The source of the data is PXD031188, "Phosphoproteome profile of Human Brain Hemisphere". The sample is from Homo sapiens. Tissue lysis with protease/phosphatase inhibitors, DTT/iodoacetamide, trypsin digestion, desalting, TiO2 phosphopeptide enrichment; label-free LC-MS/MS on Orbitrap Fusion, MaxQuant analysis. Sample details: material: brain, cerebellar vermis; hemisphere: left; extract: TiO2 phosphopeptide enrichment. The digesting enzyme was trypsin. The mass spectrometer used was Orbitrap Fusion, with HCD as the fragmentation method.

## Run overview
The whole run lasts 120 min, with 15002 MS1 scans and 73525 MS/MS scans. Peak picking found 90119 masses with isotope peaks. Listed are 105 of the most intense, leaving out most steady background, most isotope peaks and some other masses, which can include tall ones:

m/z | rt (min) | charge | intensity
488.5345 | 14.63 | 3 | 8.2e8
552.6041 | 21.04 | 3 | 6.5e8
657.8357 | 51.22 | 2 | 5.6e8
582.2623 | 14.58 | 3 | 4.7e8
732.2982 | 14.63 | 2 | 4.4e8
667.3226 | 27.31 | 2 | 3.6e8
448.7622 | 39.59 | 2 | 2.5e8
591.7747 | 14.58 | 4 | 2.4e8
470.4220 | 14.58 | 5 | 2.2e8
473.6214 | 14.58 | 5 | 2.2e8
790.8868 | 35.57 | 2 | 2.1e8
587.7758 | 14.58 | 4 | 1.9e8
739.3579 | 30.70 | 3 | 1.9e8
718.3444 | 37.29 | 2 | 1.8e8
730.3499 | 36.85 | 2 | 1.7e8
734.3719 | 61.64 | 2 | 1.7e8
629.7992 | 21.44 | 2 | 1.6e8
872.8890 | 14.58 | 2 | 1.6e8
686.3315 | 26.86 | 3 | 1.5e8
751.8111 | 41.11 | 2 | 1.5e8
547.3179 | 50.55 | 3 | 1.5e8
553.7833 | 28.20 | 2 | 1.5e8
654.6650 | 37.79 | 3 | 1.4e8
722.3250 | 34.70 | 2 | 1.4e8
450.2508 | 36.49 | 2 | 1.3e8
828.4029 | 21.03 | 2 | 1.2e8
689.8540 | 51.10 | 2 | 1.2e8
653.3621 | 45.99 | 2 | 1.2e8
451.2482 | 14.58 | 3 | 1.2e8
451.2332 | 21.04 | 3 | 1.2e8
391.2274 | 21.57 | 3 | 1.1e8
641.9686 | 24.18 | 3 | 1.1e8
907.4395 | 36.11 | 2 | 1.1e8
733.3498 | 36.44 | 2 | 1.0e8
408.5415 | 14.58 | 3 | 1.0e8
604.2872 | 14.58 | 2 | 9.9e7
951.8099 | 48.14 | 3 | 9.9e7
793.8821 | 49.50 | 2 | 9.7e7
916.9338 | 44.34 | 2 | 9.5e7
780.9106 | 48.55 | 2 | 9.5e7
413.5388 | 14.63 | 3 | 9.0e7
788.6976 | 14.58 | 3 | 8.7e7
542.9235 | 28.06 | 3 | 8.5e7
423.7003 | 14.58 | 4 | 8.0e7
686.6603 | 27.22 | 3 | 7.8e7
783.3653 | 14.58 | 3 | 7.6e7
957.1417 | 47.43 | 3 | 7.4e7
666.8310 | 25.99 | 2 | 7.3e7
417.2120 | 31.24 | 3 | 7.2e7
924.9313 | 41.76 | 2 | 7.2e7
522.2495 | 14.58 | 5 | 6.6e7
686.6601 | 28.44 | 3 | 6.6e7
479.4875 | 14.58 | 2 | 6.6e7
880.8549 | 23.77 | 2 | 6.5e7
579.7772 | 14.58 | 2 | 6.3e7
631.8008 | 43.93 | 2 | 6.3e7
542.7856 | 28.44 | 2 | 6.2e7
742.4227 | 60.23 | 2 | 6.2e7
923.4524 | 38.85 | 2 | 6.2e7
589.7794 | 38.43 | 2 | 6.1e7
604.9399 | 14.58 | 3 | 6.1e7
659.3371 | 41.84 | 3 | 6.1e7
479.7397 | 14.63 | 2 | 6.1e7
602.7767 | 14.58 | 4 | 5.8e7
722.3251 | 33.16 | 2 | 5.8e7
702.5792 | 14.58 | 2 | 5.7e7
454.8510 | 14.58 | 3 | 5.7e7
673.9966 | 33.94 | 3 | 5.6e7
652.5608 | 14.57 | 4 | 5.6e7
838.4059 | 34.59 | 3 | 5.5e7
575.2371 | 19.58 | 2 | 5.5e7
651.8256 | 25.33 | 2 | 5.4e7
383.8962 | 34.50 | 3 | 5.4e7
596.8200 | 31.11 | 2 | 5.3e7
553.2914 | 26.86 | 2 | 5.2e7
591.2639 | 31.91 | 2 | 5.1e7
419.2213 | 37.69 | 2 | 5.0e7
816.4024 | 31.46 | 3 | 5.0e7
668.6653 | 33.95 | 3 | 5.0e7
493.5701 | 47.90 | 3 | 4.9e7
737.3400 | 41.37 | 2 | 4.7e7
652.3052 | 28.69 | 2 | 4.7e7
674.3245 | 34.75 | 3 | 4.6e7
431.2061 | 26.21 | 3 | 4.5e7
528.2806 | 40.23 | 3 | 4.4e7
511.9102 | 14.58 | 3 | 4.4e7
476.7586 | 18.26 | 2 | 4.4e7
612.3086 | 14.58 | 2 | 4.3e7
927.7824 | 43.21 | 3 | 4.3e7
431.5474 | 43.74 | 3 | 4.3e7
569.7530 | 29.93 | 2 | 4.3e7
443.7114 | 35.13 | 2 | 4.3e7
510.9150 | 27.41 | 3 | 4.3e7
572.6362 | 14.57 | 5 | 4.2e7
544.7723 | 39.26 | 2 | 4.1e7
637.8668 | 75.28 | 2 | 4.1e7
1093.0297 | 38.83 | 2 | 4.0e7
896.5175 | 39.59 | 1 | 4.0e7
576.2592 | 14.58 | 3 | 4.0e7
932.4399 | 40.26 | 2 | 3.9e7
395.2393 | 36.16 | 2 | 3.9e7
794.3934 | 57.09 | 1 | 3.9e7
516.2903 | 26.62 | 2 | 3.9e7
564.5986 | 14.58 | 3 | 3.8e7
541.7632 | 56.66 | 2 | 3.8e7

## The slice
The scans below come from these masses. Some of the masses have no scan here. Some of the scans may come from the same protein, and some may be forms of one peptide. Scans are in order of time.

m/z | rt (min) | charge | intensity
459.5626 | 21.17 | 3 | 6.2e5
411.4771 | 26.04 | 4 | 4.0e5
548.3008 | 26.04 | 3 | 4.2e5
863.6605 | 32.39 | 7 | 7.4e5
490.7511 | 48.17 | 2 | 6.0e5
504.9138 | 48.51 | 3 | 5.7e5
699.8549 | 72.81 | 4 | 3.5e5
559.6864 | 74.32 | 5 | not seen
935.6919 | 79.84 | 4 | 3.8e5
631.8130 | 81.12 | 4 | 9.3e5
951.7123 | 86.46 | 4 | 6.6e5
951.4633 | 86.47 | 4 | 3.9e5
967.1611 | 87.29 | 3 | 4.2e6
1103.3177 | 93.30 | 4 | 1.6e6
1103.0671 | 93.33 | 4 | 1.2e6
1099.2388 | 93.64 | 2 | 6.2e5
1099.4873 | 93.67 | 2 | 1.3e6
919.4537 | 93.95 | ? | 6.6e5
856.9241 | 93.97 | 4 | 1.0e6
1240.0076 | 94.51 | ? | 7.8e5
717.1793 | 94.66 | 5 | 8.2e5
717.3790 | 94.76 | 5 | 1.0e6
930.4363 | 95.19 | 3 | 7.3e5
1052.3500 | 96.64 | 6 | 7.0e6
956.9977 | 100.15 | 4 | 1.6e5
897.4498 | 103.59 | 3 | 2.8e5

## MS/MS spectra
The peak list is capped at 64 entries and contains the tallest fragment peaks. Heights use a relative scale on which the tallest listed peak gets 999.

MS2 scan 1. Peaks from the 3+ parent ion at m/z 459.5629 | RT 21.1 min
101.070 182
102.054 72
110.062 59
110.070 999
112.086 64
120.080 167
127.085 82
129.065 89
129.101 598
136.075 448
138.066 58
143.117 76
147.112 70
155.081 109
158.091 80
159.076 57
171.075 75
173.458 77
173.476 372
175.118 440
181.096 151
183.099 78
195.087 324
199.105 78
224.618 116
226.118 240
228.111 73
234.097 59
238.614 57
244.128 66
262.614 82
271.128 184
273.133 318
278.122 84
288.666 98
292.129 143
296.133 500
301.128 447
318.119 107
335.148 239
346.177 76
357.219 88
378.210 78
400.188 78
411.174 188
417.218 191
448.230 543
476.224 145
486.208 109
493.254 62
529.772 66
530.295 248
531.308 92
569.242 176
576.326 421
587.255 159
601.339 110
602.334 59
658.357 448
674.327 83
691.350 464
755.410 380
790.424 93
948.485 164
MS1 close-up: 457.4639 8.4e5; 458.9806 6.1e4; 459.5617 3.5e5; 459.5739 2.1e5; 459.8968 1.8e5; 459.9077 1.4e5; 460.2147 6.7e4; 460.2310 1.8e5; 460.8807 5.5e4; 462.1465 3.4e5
Possible identities: {"HYQGTVDKLC[Carbamidomethyl]R": 0.99}
Fragment annotation:
mz,ion
101.07,imm(Q)
110.07,imm(H)
112.09,imm(R-NH3)
136.08,imm(Y)
158.09,y1-NH3
159.08,internal GT
175.12,y1
224.62,y3^2+
244.13,internal DK
273.13,a2
288.67,y4^2+
292.13,internal YQ
301.13,b2
318.12,y2-NH3
335.15,y2
346.18,y5^2+
411.17,b3-H2O
448.23,y3
486.21,b4
529.77,y9-H2O^2+
569.24,b5-H2O
576.33,y4
587.26,b5
674.33,y5-NH3
691.35,y5
790.42,y6
948.49,y8
Probably mixed in: GHTPTQPGALNQR (3+, m/z 459.57): b2 195.09, b3 296.13, y3 417.22, y5 601.34, y6 658.36, y7 755.41

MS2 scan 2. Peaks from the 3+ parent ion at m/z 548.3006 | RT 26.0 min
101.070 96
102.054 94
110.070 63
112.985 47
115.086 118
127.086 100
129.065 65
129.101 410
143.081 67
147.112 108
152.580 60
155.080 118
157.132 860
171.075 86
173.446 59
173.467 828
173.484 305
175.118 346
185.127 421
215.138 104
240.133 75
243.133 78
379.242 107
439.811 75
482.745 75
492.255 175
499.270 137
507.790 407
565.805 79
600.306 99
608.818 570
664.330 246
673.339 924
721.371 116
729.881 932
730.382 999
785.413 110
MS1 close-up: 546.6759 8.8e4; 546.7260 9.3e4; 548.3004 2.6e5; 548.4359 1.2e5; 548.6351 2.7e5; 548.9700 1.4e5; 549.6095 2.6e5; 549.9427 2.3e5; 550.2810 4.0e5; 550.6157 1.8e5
Possible identities: {"AIIESDQEQGRKLR": 0.90}
Fragment annotation:
mz,ion
101.07,imm(Q)
102.05,imm(E)
157.13,a2
175.12,y1
185.13,b2
215.14,internal IE-CO
243.13,internal IE
379.24,y6^2+
507.79,y8^2+
600.31,y10-NH3^2+
608.82,y10^2+
664.33,y11-H2O^2+
673.34,y11^2+
721.37,y12-NH3^2+
729.88,y12^2+
730.38,y12^2+ isotope

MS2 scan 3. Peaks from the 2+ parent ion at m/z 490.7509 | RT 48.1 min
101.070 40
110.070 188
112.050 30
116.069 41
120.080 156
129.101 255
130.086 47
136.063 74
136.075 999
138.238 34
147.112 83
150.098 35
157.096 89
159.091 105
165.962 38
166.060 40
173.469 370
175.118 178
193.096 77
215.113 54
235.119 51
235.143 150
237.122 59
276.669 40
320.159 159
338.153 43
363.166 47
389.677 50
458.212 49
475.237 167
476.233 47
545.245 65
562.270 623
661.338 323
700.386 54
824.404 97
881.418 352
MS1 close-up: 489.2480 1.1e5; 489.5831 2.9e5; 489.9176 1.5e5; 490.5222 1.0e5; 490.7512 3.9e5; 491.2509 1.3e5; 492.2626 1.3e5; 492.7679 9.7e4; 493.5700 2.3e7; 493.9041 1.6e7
Possible identities: {"VGYVSGWGR": 0.99}
Fragment annotation:
mz,ion
129.10,a2
136.08,imm(Y)
157.10,b2
159.09,imm(W)
175.12,y1
215.11,y2-NH3
320.16,b3
458.21,y4-NH3
475.24,y4
545.25,y5-NH3
562.27,y5
661.34,y6
824.40,y7
881.42,y8

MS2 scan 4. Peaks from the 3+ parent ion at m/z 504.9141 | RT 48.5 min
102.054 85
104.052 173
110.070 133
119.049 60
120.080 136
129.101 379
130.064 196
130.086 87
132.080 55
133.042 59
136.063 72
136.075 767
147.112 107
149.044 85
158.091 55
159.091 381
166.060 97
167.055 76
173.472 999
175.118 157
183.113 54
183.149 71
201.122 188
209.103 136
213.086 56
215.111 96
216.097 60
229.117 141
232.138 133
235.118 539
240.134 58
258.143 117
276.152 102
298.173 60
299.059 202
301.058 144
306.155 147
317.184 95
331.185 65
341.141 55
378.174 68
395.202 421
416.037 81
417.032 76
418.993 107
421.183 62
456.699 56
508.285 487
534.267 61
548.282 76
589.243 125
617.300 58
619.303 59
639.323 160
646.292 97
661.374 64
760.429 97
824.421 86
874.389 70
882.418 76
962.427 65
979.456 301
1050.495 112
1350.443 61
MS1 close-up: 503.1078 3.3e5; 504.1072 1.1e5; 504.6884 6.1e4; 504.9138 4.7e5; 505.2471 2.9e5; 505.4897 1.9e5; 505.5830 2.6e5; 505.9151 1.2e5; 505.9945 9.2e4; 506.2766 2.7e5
Possible identities: {"IDPHAPNEMLYGR": 0.99}
Fragment annotation:
mz,ion
102.05,imm(E)
104.05,imm(M)
110.07,imm(H)
136.08,imm(Y)
158.09,y1-NH3
175.12,y1
201.12,a2
215.11,y2-NH3
229.12,b2
232.14,y2
298.17,a3
306.16,internal PHA
341.14,internal PNE
378.17,y3-NH3
395.20,y3
421.18,internal DPHA
508.29,y4
534.27,b5
639.32,y5
646.29,internal PHAPNE
874.39,b8
882.42,y7
962.43,y8-NH3
979.46,y8
1050.50,y9

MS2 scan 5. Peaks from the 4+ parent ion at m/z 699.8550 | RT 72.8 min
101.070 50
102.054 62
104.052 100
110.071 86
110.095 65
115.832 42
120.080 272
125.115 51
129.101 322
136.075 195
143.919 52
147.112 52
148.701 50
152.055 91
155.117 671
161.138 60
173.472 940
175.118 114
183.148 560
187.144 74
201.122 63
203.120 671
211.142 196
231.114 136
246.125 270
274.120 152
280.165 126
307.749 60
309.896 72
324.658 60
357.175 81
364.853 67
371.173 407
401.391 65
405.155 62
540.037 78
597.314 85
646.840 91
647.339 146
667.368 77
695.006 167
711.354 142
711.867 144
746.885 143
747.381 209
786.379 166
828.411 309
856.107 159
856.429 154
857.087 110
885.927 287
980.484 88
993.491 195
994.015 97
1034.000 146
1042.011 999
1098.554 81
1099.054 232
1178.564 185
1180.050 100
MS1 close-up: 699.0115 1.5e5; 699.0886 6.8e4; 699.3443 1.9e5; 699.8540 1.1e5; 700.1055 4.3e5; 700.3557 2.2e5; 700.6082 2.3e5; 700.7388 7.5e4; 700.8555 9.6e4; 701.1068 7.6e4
Possible identities: {"VMPIC[Carbamidomethyl]LPSKDYAEVGRVGYVSGWGR": 0.99}
Fragment annotation:
mz,ion
102.05,imm(E)
104.05,imm(M)
136.08,imm(Y)
175.12,y1
203.12,a2
231.11,b2
357.18,internal AEVG
371.17,internal PIC[Carbamidomethyl]
597.31,y11^2+
646.84,y12^2+
695.01,y19^3+
711.35,y13^2+
746.89,y14^2+
747.38,y14^2+ isotope
828.41,y15^2+
856.11,y23^3+
885.93,y16^2+
980.48,y9
993.49,y18^2+
1042.01,y19^2+
1098.55,y20^2+
1178.56,y21^2+

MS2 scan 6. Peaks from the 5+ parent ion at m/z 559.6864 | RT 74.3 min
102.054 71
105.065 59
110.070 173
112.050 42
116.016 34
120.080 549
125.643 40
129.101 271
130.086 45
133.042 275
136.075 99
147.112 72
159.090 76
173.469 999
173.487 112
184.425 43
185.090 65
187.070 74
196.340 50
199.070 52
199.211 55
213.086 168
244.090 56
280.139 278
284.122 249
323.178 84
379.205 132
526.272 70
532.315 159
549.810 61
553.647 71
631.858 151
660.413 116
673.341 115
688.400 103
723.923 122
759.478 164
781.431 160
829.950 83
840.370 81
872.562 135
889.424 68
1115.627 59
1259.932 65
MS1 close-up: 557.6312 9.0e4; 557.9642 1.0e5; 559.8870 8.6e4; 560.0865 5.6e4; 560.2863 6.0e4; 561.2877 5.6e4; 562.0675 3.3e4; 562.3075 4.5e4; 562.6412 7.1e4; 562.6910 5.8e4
Possible identities: {"AAHVFFTDSC[Carbamidomethyl]PDALFNELVKSRAAK": 0.99}
Fragment annotation:
mz,ion
102.05,imm(E)
110.07,imm(H)
120.08,imm(F)
129.10,y1-H2O
130.09,y1-NH3
133.04,imm(C(cam))
147.11,y1
185.09,internal PD-CO
187.07,internal DA
213.09,internal PD
244.09,internal NE
280.14,b3
284.12,internal PDA
379.21,b4
526.27,b5
532.32,y5
549.81,y10-NH3^2+
553.65,y15^3+
631.86,y11^2+
660.41,y6
673.34,b6
688.40,y12^2+
723.92,y13^2+
759.48,y7
781.43,y14^2+
829.95,y15^2+
840.37,b15^2+
872.56,y8
889.42,b8
1115.63,y10

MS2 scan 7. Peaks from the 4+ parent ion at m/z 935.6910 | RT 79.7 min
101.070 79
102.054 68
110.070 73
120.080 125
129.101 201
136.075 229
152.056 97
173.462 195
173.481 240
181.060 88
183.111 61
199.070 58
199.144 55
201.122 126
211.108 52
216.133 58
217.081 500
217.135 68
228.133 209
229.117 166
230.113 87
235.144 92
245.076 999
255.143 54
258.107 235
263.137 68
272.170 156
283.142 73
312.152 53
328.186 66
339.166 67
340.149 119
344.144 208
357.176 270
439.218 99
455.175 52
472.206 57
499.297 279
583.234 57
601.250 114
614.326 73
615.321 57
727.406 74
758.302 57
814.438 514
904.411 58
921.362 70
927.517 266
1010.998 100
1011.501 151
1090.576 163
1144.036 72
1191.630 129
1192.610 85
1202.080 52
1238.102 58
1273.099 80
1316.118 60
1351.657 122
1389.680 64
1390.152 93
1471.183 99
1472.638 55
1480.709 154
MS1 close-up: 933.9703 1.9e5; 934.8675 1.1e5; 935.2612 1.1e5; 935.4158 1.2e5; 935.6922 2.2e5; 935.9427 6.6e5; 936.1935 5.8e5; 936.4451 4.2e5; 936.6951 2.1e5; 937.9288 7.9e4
Possible identities: {"DEVQEVVYFSAADHEPESKVEC[Carbamidomethyl]TYISIDQVPR": 0.99}
Fragment annotation:
mz,ion
101.07,imm(Q)
102.05,imm(E)
110.07,imm(H)
120.08,imm(F)
136.08,imm(Y)
183.11,internal IS-H2O
199.14,internal VV
201.12,internal IS
211.11,internal EV-H2O
216.13,internal SK
217.08,a2
228.13,internal VQ
229.12,internal EV
230.11,internal SAA
235.14,internal VY-CO
245.08,b2
255.14,y2-NH3
258.11,internal QE
263.14,internal VY
272.17,y2
328.19,internal EVV
339.17,internal EVQ-H2O
344.14,b3
357.18,internal EVQ
455.18,b4-NH3
472.21,b4
499.30,y4
583.23,b5-H2O
601.25,b5
614.33,y5
727.41,y6
814.44,y7
927.52,y8
1011.00,y17^2+
1011.50,y17^2+ isotope
1090.58,y9
1144.04,y19^2+
1191.63,y10
1316.12,y23^2+
1351.66,y11
1471.18,y25^2+
1480.71,y12

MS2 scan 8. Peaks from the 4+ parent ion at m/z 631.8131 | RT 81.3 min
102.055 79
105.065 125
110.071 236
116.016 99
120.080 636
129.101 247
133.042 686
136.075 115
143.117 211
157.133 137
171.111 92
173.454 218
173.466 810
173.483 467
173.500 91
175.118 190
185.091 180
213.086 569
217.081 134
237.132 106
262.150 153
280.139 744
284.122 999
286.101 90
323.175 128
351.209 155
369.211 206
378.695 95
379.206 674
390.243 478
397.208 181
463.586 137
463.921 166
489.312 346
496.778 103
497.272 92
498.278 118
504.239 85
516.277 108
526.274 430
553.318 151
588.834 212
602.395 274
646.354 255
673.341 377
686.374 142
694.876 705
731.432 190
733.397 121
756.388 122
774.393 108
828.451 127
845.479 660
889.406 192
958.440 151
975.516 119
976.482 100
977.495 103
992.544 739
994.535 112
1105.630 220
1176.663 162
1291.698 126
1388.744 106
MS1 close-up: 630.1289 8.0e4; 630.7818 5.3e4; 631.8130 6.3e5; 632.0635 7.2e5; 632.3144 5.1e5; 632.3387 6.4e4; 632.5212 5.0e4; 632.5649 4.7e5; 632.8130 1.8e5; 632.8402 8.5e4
Against scan 6, the neutral mass is about 270.17 Da lighter. Shared peaks include scan 6's b3, b4, b5, b6 and b8. Moved by the same mass, divided by the ion's charge: scan 6's y5 to 262.15 (y2 here), y6 to 390.24 (y3 here), y7 to 489.31 (y4 here), y8 to 602.40 (y5 here), y11^2+ to 496.78 (y8^2+ here).
Possible identities: {"AAHVFFTDSC[Carbamidomethyl]PDALFNELVKSR": 0.99}
Fragment annotation:
mz,ion
102.06,imm(E)
110.07,imm(H)
120.08,imm(F)
133.04,imm(C(cam))
175.12,y1
185.09,internal PD-CO
213.09,internal PD
217.08,internal TD
237.13,internal HV
262.15,y2
280.14,b3
284.12,internal PDA
351.21,a4
369.21,y9^3+
378.70,b7-H2O^2+
379.21,b4
390.24,y3
397.21,internal PDAL
463.59,y12^3+
463.92,y12^3+ isotope
489.31,y4
496.78,y8^2+
498.28,a5
504.24,internal LFNE
526.27,b5
553.32,y9^2+
588.83,y10^2+
602.40,y5
646.35,y11^2+
673.34,b6
694.88,y12^2+
731.43,y6
774.39,b7
828.45,y7-NH3
845.48,y7
889.41,b8
958.44,b9-H2O
975.52,y8-NH3
992.54,y8
1105.63,y9
1176.66,y10
1291.70,y11
1388.74,y12

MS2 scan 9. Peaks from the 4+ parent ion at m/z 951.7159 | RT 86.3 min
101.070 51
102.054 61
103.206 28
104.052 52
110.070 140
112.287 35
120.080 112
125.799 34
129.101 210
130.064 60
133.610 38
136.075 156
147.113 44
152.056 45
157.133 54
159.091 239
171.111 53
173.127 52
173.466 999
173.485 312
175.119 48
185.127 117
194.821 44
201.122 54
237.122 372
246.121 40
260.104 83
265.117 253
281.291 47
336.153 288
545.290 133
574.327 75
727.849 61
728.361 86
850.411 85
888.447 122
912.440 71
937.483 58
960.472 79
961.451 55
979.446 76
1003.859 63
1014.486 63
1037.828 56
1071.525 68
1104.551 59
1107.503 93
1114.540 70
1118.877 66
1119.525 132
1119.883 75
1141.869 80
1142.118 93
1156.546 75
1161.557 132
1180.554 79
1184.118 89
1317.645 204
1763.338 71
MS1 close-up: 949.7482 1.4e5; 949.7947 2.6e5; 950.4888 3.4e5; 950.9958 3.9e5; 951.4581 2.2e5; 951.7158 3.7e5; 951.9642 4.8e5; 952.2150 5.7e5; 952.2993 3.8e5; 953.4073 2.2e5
Possible identities: {"TYAIMISRPAWLWGAEMGANEHGVC[Carbamidomethyl]IANEAINTR picked at isotope +1": 0.90}
Fragment annotation:
mz,ion
102.05,imm(E)
104.05,imm(M)
110.07,imm(H)
136.08,imm(Y)
159.09,imm(W)
175.12,y1
237.12,a2
260.10,internal MGA
265.12,b2
336.15,b3
574.33,y5
727.85,y13^2+
888.45,y8
1107.50,y21^2+
1118.88,y30^3+
1156.55,y31^3+
1161.56,y10
1317.65,y12

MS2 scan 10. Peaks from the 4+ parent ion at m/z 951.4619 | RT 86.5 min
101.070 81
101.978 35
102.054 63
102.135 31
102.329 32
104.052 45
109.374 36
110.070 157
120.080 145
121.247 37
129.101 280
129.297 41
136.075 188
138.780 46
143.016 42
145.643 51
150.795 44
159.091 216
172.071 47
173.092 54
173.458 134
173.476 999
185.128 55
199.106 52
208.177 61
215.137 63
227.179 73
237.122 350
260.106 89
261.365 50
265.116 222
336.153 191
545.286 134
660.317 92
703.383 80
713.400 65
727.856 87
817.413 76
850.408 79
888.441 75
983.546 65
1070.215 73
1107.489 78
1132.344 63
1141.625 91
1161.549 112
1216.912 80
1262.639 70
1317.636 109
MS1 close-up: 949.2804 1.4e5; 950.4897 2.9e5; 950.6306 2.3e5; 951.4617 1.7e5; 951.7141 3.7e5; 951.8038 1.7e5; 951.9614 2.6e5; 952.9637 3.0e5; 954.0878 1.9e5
Possible identities: {"TYAIMISRPAWLWGAEMGANEHGVC[Carbamidomethyl]IANEAINTR": 0.90}
Fragment annotation:
mz,ion
102.05,imm(E)
104.05,imm(M)
110.07,imm(H)
136.08,imm(Y)
159.09,imm(W)
237.12,a2
260.11,internal MGA
265.12,b2
336.15,b3
703.38,y6
727.86,y13^2+
817.41,y7
888.44,y8
983.55,y9-H2O
1107.49,y21^2+
1161.55,y10
1317.64,y12

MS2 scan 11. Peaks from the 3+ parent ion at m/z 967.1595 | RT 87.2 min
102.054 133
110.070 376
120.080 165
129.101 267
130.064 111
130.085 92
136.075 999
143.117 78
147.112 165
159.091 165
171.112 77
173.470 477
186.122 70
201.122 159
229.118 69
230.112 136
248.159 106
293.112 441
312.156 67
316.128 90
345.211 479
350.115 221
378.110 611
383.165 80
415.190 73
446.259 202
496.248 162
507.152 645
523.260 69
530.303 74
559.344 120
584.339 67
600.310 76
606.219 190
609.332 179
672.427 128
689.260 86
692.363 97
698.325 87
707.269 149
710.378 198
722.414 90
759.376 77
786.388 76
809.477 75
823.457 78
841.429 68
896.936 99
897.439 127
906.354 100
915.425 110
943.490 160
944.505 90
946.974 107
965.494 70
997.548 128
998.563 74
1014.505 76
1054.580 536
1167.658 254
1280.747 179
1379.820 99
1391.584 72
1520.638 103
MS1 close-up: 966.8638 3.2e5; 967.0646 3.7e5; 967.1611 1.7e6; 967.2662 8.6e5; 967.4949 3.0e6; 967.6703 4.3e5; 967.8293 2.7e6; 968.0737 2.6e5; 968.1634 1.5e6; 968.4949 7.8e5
Possible identities: {"C[Pyro-carbamidomethyl]AYEVTQANGKWEVLIGSTHILTPTK": 0.70}
Fragment annotation:
mz,ion
102.05,imm(E)
110.07,imm(H)
129.10,y1-H2O
130.09,y1-NH3
136.08,imm(Y)
143.12,internal IG-CO
147.11,y1
159.09,imm(W)
171.11,internal IG
186.12,internal GK
201.12,internal VT
229.12,internal EV
230.11,internal TQ
248.16,y2
293.11,internal YE
316.13,internal WE
345.21,y3
350.12,a3
378.11,b3
383.17,internal GSTH
415.19,internal TQAN
446.26,y4
507.15,b4
559.34,y5
584.34,y11^2+
606.22,b5
672.43,y6
689.26,b6-H2O
707.27,b6
809.48,y7
906.35,b8
997.55,y9
1054.58,y10
1167.66,y11
1280.75,y12
1379.82,y13
1391.58,b12
1520.64,b13

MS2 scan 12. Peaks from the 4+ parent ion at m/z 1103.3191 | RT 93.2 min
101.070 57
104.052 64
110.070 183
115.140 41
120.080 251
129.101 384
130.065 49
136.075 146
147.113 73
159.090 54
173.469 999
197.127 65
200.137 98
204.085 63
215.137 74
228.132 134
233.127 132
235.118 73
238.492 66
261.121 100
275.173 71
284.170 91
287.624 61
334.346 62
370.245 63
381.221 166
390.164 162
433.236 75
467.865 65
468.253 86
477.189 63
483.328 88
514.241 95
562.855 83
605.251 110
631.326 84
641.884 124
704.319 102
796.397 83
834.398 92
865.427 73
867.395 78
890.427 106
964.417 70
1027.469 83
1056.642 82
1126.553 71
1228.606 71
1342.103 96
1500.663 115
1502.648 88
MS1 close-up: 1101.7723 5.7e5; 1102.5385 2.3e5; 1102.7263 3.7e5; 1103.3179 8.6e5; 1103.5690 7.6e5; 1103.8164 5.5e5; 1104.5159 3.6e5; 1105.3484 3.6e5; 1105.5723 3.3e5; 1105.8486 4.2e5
Possible identities: {"AAKVIKTLTEINIAFLPYESQVYSLDSADSFQSFYSPHK picked at isotope +2": 0.90}
Fragment annotation:
mz,ion
101.07,imm(Q)
110.07,imm(H)
120.08,imm(F)
129.10,y1-H2O
136.08,imm(Y)
147.11,y1
284.17,y2
370.25,b4
381.22,y3
390.16,internal PYE
468.25,y4
483.33,b5
605.25,internal PYESQ
631.33,y5
641.88,b12^2+
704.32,internal PYESQV
865.43,y7
1500.66,y13

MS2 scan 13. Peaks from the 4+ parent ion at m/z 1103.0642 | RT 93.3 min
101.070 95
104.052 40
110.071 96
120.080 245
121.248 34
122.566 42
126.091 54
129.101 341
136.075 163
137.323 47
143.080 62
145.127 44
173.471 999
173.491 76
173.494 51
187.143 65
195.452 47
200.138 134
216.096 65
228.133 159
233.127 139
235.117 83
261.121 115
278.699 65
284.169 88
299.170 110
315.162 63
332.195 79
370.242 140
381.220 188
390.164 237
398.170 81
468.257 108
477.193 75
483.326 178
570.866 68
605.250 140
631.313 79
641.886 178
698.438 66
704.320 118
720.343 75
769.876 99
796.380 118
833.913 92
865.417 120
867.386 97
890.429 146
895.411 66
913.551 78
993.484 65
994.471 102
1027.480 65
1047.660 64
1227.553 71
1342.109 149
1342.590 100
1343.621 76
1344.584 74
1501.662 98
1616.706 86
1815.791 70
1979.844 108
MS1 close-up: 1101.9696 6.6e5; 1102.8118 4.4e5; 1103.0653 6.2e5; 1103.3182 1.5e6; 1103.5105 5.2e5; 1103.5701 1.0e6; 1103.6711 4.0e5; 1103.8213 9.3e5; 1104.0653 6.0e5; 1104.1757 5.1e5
Possible identities: {"AAKVIKTLTEINIAFLPYESQVYSLDSADSFQSFYSPHK picked at isotope +1": 0.40, "AAKVIKTLTEINIAFLPYESQ[Deamidated]VYSLDSADSFQSFYSPHK": 0.25, "AAKVIKTLTEINIAFLPYESQVYSLDSADSFQ[Deamidated]SFYSPHK": 0.10}
Fragment annotation under the best match:
mz,ion
101.07,imm(Q)
110.07,imm(H)
120.08,imm(F)
129.10,y1-H2O
136.08,imm(Y)
143.08,b2
284.17,y2
299.17,internal NIA
315.16,internal SQV
332.20,internal IAF
370.24,b4
381.22,y3
390.16,internal PYE
398.17,internal SFY
468.26,y4
477.19,internal PYES
483.33,b5
605.25,internal PYESQ
631.31,y5
641.89,b12^2+
698.44,b13^2+
704.32,internal PYESQV
865.42,y7
993.48,y8
1227.55,y10
1342.59,y11
1815.79,y16

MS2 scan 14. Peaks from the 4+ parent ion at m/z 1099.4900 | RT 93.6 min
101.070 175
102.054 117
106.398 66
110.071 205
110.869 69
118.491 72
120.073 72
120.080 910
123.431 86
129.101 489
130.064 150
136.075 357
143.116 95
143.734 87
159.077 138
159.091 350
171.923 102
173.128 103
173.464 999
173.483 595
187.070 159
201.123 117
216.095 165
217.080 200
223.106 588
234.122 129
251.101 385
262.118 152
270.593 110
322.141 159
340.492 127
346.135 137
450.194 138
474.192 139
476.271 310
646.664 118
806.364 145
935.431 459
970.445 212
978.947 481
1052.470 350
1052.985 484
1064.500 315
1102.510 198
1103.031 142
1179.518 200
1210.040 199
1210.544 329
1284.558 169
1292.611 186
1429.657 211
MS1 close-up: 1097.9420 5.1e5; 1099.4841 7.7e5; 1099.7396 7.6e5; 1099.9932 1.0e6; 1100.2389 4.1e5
Possible identities: {"SYAQSQGWWTGEGEFNFSEVFSPVEDHLDC[Carbamidomethyl]GAGKDSLEK picked at isotope +1": 0.90}
Fragment annotation:
mz,ion
101.07,imm(Q)
102.05,imm(E)
110.07,imm(H)
120.08,imm(F)
129.10,y1-H2O
136.08,imm(Y)
159.08,internal TG
159.09,imm(W)
173.13,internal SL-CO
187.07,internal GE
201.12,internal SL
216.10,internal QS
217.08,internal SE
223.11,a2
234.12,internal FN-CO
251.10,b2
262.12,internal FN
322.14,b3
450.19,b4
476.27,y4
935.43,y17^2+
970.45,y18-NH3^2+
978.95,y18^2+
1052.47,y19^2+
1064.50,y10
1179.52,y11
1210.04,y22^2+
1210.54,y22^2+ isotope
1292.61,y12
1429.66,y13

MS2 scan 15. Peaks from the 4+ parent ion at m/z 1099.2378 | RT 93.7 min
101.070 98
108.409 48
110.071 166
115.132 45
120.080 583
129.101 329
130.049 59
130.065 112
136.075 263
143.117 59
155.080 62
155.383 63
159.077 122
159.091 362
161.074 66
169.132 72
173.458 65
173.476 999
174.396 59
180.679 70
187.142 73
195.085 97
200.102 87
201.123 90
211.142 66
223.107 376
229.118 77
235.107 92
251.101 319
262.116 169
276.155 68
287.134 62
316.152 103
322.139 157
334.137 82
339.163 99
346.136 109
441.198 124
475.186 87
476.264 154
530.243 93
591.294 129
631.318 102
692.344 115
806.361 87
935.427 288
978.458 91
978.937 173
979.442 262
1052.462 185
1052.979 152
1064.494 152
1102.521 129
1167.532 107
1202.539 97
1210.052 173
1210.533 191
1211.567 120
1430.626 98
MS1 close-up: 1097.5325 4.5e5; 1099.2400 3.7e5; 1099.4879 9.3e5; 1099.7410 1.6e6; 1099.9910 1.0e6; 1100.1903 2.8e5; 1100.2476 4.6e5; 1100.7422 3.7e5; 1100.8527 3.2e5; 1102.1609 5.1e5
Possible identities: {"SYAQSQGWWTGEGEFNFSEVFSPVEDHLDC[Carbamidomethyl]GAGKDSLEK": 0.60}
Fragment annotation:
mz,ion
101.07,imm(Q)
110.07,imm(H)
120.08,imm(F)
129.10,y1-H2O
130.07,y2-NH3^2+
136.08,imm(Y)
159.09,imm(W)
223.11,a2
251.10,b2
276.16,y2
287.13,internal AQS
322.14,b3
334.14,internal GEF
476.26,y4
591.29,y5
935.43,y17^2+
978.94,y18^2+
979.44,y18^2+ isotope
1052.46,y19^2+
1064.49,y10
1210.05,y22^2+

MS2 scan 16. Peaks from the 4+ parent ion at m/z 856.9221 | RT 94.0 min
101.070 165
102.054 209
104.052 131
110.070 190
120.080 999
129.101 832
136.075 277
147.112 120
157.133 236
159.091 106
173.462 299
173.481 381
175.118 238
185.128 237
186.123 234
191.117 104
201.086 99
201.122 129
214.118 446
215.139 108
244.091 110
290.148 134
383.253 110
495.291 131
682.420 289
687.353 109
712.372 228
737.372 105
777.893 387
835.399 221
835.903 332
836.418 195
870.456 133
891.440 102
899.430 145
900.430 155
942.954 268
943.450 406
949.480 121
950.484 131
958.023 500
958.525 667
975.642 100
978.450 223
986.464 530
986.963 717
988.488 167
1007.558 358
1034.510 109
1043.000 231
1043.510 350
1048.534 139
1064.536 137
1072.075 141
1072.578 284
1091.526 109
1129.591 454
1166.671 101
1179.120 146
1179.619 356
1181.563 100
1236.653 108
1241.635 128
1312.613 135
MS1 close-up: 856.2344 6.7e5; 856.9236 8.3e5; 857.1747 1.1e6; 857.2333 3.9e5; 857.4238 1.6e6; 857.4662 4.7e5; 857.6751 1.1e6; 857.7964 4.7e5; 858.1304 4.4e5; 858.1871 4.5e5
Possible identities: {"IAENFKVFDFELSSQDMTTLLSYNRNWR": 0.90}
Fragment annotation:
mz,ion
101.07,imm(Q)
102.05,imm(E)
104.05,imm(M)
120.08,imm(F)
136.08,imm(Y)
157.13,a2
159.09,imm(W)
175.12,y1
185.13,b2
712.37,y11^2+
777.89,y12^2+
835.40,y13^2+
835.90,y13^2+ isotope
899.43,y14^2+
942.95,y15^2+
943.45,y15^2+ isotope
978.45,y7-NH3
986.46,y16^2+
986.96,y16^2+ isotope
1043.00,y17^2+
1043.51,y17^2+ isotope
1064.54,b9
1091.53,y8-NH3

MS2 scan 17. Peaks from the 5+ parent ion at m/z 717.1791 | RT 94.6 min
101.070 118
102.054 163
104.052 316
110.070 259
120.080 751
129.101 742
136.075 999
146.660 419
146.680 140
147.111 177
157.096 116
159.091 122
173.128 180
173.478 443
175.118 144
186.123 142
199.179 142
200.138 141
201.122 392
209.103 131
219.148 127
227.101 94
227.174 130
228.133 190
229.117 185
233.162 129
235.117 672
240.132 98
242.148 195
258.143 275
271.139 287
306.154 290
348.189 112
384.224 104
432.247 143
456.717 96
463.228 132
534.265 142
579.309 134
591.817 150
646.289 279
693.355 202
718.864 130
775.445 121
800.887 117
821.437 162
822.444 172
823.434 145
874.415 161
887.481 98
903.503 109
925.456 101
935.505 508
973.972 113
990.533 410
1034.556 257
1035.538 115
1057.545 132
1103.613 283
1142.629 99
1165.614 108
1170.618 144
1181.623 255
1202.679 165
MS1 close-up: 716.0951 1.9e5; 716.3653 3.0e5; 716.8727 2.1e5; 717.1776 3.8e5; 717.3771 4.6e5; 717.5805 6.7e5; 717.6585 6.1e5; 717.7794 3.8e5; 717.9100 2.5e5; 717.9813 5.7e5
Possible identities: {"IDPHAPNEMLYGRIGYIYALLFVNKNFGVEK": 0.90}
Fragment annotation:
mz,ion
102.05,imm(E)
104.05,imm(M)
110.07,imm(H)
120.08,imm(F)
129.10,y1-H2O
136.08,imm(Y)
147.11,y1
199.18,internal LL-CO
201.12,a2
209.10,internal HA
227.17,internal LL
229.12,b2
235.12,internal PH
258.14,y2-H2O
306.15,internal PHA
348.19,internal IYA
432.25,y4
463.23,b4
534.27,b5
579.31,y5
646.29,internal PHAPNE
693.36,y6
821.44,y7
874.42,b8
903.50,y23^3+
935.51,y8
1034.56,y9
1142.63,y20-NH3^2+
1181.62,y10
Probably mixed in: VGNLTVVGKEPESILQVLSQMEKIVR (4+, m/z 717.41): b2 157.10, y1 175.12, b3 271.14, b4 384.22, y6 775.45, y8 990.53, y9 1103.61

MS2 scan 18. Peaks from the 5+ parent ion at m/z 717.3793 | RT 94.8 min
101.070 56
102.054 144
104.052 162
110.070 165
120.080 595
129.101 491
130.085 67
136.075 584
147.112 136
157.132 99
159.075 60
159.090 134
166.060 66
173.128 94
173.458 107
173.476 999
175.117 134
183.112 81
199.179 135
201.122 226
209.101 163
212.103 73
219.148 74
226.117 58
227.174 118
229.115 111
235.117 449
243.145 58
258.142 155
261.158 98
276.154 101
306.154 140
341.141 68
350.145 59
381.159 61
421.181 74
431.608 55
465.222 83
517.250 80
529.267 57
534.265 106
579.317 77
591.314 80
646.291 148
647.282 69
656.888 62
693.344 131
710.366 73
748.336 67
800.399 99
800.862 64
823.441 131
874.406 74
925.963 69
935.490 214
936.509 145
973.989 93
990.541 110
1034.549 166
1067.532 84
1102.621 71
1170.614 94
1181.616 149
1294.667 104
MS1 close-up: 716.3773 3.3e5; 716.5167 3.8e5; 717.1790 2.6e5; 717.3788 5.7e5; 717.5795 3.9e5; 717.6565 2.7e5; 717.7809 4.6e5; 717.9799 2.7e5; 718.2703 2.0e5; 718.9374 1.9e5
Possible identities: {"IDPHAPNEMLYGRIGYIYALLFVNKNFGVEK picked at isotope +1": 0.90}
Fragment annotation:
mz,ion
102.05,imm(E)
104.05,imm(M)
110.07,imm(H)
120.08,imm(F)
129.10,y1-H2O
130.09,y1-NH3
136.08,imm(Y)
147.11,y1
201.12,a2
229.12,b2
258.14,y2-H2O
276.15,y2
306.15,internal PHA
341.14,internal PNE
350.15,internal DPH
421.18,internal DPHA
517.25,internal PHAPN
534.27,b5
579.32,y5
591.31,y10^2+
646.29,internal PHAPNE
693.34,y6
874.41,b8
935.49,y8
1034.55,y9
1181.62,y10

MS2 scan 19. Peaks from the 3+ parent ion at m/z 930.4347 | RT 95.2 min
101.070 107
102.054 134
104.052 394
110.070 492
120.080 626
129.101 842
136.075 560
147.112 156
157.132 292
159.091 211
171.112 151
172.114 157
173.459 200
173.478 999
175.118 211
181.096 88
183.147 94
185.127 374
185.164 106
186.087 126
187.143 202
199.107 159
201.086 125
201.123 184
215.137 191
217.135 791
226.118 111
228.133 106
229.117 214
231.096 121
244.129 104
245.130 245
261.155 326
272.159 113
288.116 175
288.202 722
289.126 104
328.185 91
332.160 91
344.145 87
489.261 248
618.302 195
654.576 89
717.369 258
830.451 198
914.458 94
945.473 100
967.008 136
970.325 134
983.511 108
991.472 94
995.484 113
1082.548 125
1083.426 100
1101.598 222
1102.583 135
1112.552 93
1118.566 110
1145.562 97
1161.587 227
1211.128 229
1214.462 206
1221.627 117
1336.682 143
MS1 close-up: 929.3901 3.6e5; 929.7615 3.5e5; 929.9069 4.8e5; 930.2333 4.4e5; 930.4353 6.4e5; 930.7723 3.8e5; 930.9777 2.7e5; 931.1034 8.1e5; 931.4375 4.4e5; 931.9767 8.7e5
Possible identities: {"MLSSC[Carbamidomethyl]C[Carbamidomethyl]KMTDIMTEGITIVEDINK": 0.90}
Fragment annotation:
mz,ion
102.05,imm(E)
104.05,imm(M)
129.10,y1-H2O
147.11,y1
217.14,a2
244.13,y2-NH3
245.13,b2
261.16,y2
272.16,internal GIT
288.12,internal TEG
332.16,b3
489.26,y4
618.30,y5
717.37,y6
830.45,y7
914.46,y8-NH3
1101.60,y10
1214.46,b10

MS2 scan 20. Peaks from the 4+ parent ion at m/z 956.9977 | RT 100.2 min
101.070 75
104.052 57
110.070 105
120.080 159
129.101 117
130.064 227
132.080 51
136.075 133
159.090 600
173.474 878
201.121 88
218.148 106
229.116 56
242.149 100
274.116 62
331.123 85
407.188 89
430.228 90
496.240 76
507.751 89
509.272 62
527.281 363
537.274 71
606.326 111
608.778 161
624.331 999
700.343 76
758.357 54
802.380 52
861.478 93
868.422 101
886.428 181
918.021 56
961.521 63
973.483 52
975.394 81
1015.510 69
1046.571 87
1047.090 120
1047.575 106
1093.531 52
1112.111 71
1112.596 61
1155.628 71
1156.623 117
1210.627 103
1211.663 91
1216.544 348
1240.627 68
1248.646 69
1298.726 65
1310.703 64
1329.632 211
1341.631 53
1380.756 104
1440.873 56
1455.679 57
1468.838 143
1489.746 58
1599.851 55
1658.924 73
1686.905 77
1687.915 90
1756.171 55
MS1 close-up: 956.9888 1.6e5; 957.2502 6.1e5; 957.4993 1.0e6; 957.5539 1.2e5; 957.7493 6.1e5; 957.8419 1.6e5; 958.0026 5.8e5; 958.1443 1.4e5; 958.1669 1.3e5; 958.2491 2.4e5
Possible identities: {"LQGTHYSVQSDIWSMGLSLVELAVGRYPIPPPDAK": 0.90}
Fragment annotation:
mz,ion
101.07,imm(Q)
104.05,imm(M)
110.07,imm(H)
129.10,y1-H2O
136.08,imm(Y)
159.09,imm(W)
201.12,y2-NH3
218.15,y2
229.12,internal DI
242.15,b2
274.12,internal WS
331.12,internal QSD
407.19,internal PPPD
430.23,y4
507.75,b9^2+
509.27,y5-H2O
527.28,y5
537.27,b5
606.33,y6-H2O
608.78,b11^2+
624.33,y6
700.34,b6
758.36,b13^2+
861.48,y16^2+
868.42,b8-H2O
886.43,b8
918.02,y17^2+
961.52,y18^2+
1046.57,y20^2+
1093.53,b20-NH3^2+
1112.11,y21^2+
1155.63,y22^2+
1216.54,b11
1248.65,y23^2+
1329.63,b12
1380.76,y13

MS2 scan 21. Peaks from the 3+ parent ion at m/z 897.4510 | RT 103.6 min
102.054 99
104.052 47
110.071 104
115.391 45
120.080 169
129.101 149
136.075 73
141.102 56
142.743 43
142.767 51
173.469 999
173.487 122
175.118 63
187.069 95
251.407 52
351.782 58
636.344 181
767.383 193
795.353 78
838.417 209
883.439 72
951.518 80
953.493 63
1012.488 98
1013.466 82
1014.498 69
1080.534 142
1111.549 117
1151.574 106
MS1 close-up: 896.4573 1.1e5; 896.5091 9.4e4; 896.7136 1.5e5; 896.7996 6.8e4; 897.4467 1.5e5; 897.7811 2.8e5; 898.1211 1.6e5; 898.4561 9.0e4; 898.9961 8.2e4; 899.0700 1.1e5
Possible identities: {"APGTVLSQEEVEGELAELAMGFLGSR": 0.90}
Fragment annotation:
mz,ion
102.05,imm(E)
104.05,imm(M)
120.08,imm(F)
141.10,a2
175.12,y1
187.07,internal EG
636.34,y6
767.38,y7
838.42,y8
883.44,b9
951.52,y9
1012.49,b10
1080.53,y10
1111.55,b11
1151.57,y11

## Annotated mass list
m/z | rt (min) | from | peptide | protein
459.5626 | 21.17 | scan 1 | HYQGTVDKLC[Carbamidomethyl]R | STXBP1
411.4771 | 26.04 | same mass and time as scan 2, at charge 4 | AIIESDQEQGRKLR | SCRN1
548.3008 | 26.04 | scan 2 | AIIESDQEQGRKLR | SCRN1
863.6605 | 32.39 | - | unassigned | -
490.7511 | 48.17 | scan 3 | VGYVSGWGR | HP
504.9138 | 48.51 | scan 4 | IDPHAPNEMLYGR | LANCL1
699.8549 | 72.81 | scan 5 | VMPIC[Carbamidomethyl]LPSKDYAEVGRVGYVSGWGR | HP
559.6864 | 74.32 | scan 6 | AAHVFFTDSC[Carbamidomethyl]PDALFNELVKSRAAK | STXBP1
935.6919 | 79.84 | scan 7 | DEVQEVVYFSAADHEPESKVEC[Carbamidomethyl]TYISIDQVPR | SCRN1
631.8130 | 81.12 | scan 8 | AAHVFFTDSC[Carbamidomethyl]PDALFNELVKSR | STXBP1
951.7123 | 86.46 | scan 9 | TYAIMISRPAWLWGAEMGANEHGVC[Carbamidomethyl]IANEAINTR picked at isotope +1 | SCRN1
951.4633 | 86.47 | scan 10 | TYAIMISRPAWLWGAEMGANEHGVC[Carbamidomethyl]IANEAINTR | SCRN1
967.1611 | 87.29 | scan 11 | C[Pyro-carbamidomethyl]AYEVTQANGKWEVLIGSTHILTPTK (uncertain) | a variant or close relative of STXBP1, if the peptide is right
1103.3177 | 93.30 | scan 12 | AAKVIKTLTEINIAFLPYESQVYSLDSADSFQSFYSPHK picked at isotope +2 | STXBP1
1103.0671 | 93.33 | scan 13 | AAKVIKTLTEINIAFLPYESQVYSLDSADSFQSFYSPHK picked at isotope +1 (only a guess) | STXBP1, if the peptide is right
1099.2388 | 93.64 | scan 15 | SYAQSQGWWTGEGEFNFSEVFSPVEDHLDC[Carbamidomethyl]GAGKDSLEK (uncertain) | SCRN1, if the peptide is right
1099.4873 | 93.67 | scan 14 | SYAQSQGWWTGEGEFNFSEVFSPVEDHLDC[Carbamidomethyl]GAGKDSLEK picked at isotope +1 | SCRN1
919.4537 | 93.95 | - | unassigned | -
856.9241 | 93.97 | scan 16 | IAENFKVFDFELSSQDMTTLLSYNRNWR | AKR1B1
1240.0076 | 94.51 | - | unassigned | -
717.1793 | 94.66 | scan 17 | IDPHAPNEMLYGRIGYIYALLFVNKNFGVEK | LANCL1
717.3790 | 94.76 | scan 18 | IDPHAPNEMLYGRIGYIYALLFVNKNFGVEK picked at isotope +1 | LANCL1
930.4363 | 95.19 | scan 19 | MLSSC[Carbamidomethyl]C[Carbamidomethyl]KMTDIMTEGITIVEDINK | STXBP1
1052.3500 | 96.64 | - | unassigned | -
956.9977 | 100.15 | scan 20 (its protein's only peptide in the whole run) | LQGTHYSVQSDIWSMGLSLVELAVGRYPIPPPDAK | MAP2K2 (rests on one peptide)
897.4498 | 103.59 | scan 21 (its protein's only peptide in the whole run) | APGTVLSQEEVEGELAELAMGFLGSR | PPM1F (rests on one peptide)

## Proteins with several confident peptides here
- Scans 1, 6, 8, 12 and 19: 5 peptides of Syntaxin-binding protein 1 (STXBP1, P61764). These scans cover residues 40-63, 101-161 and 357-367 of its 594 residues. Scans 11 and 13 may belong here too.
- Scans 2, 7, 9, 10 and 14: 4 peptides of Secernin-1 (SCRN1, Q12765). These scans cover residues 33-98, 206-244 and 356-369 of its 414 residues. Scan 15 may belong here too.
- Scans 3 and 5: 2 peptides of Haptoglobin (HP, P00738). These scans cover residues 262-286 of its 406 residues.
- Scans 4, 17 and 18: 2 peptides of Glutathione S-transferase LANCL1 (LANCL1, O43813). These scans cover residues 143-173 of its 399 residues.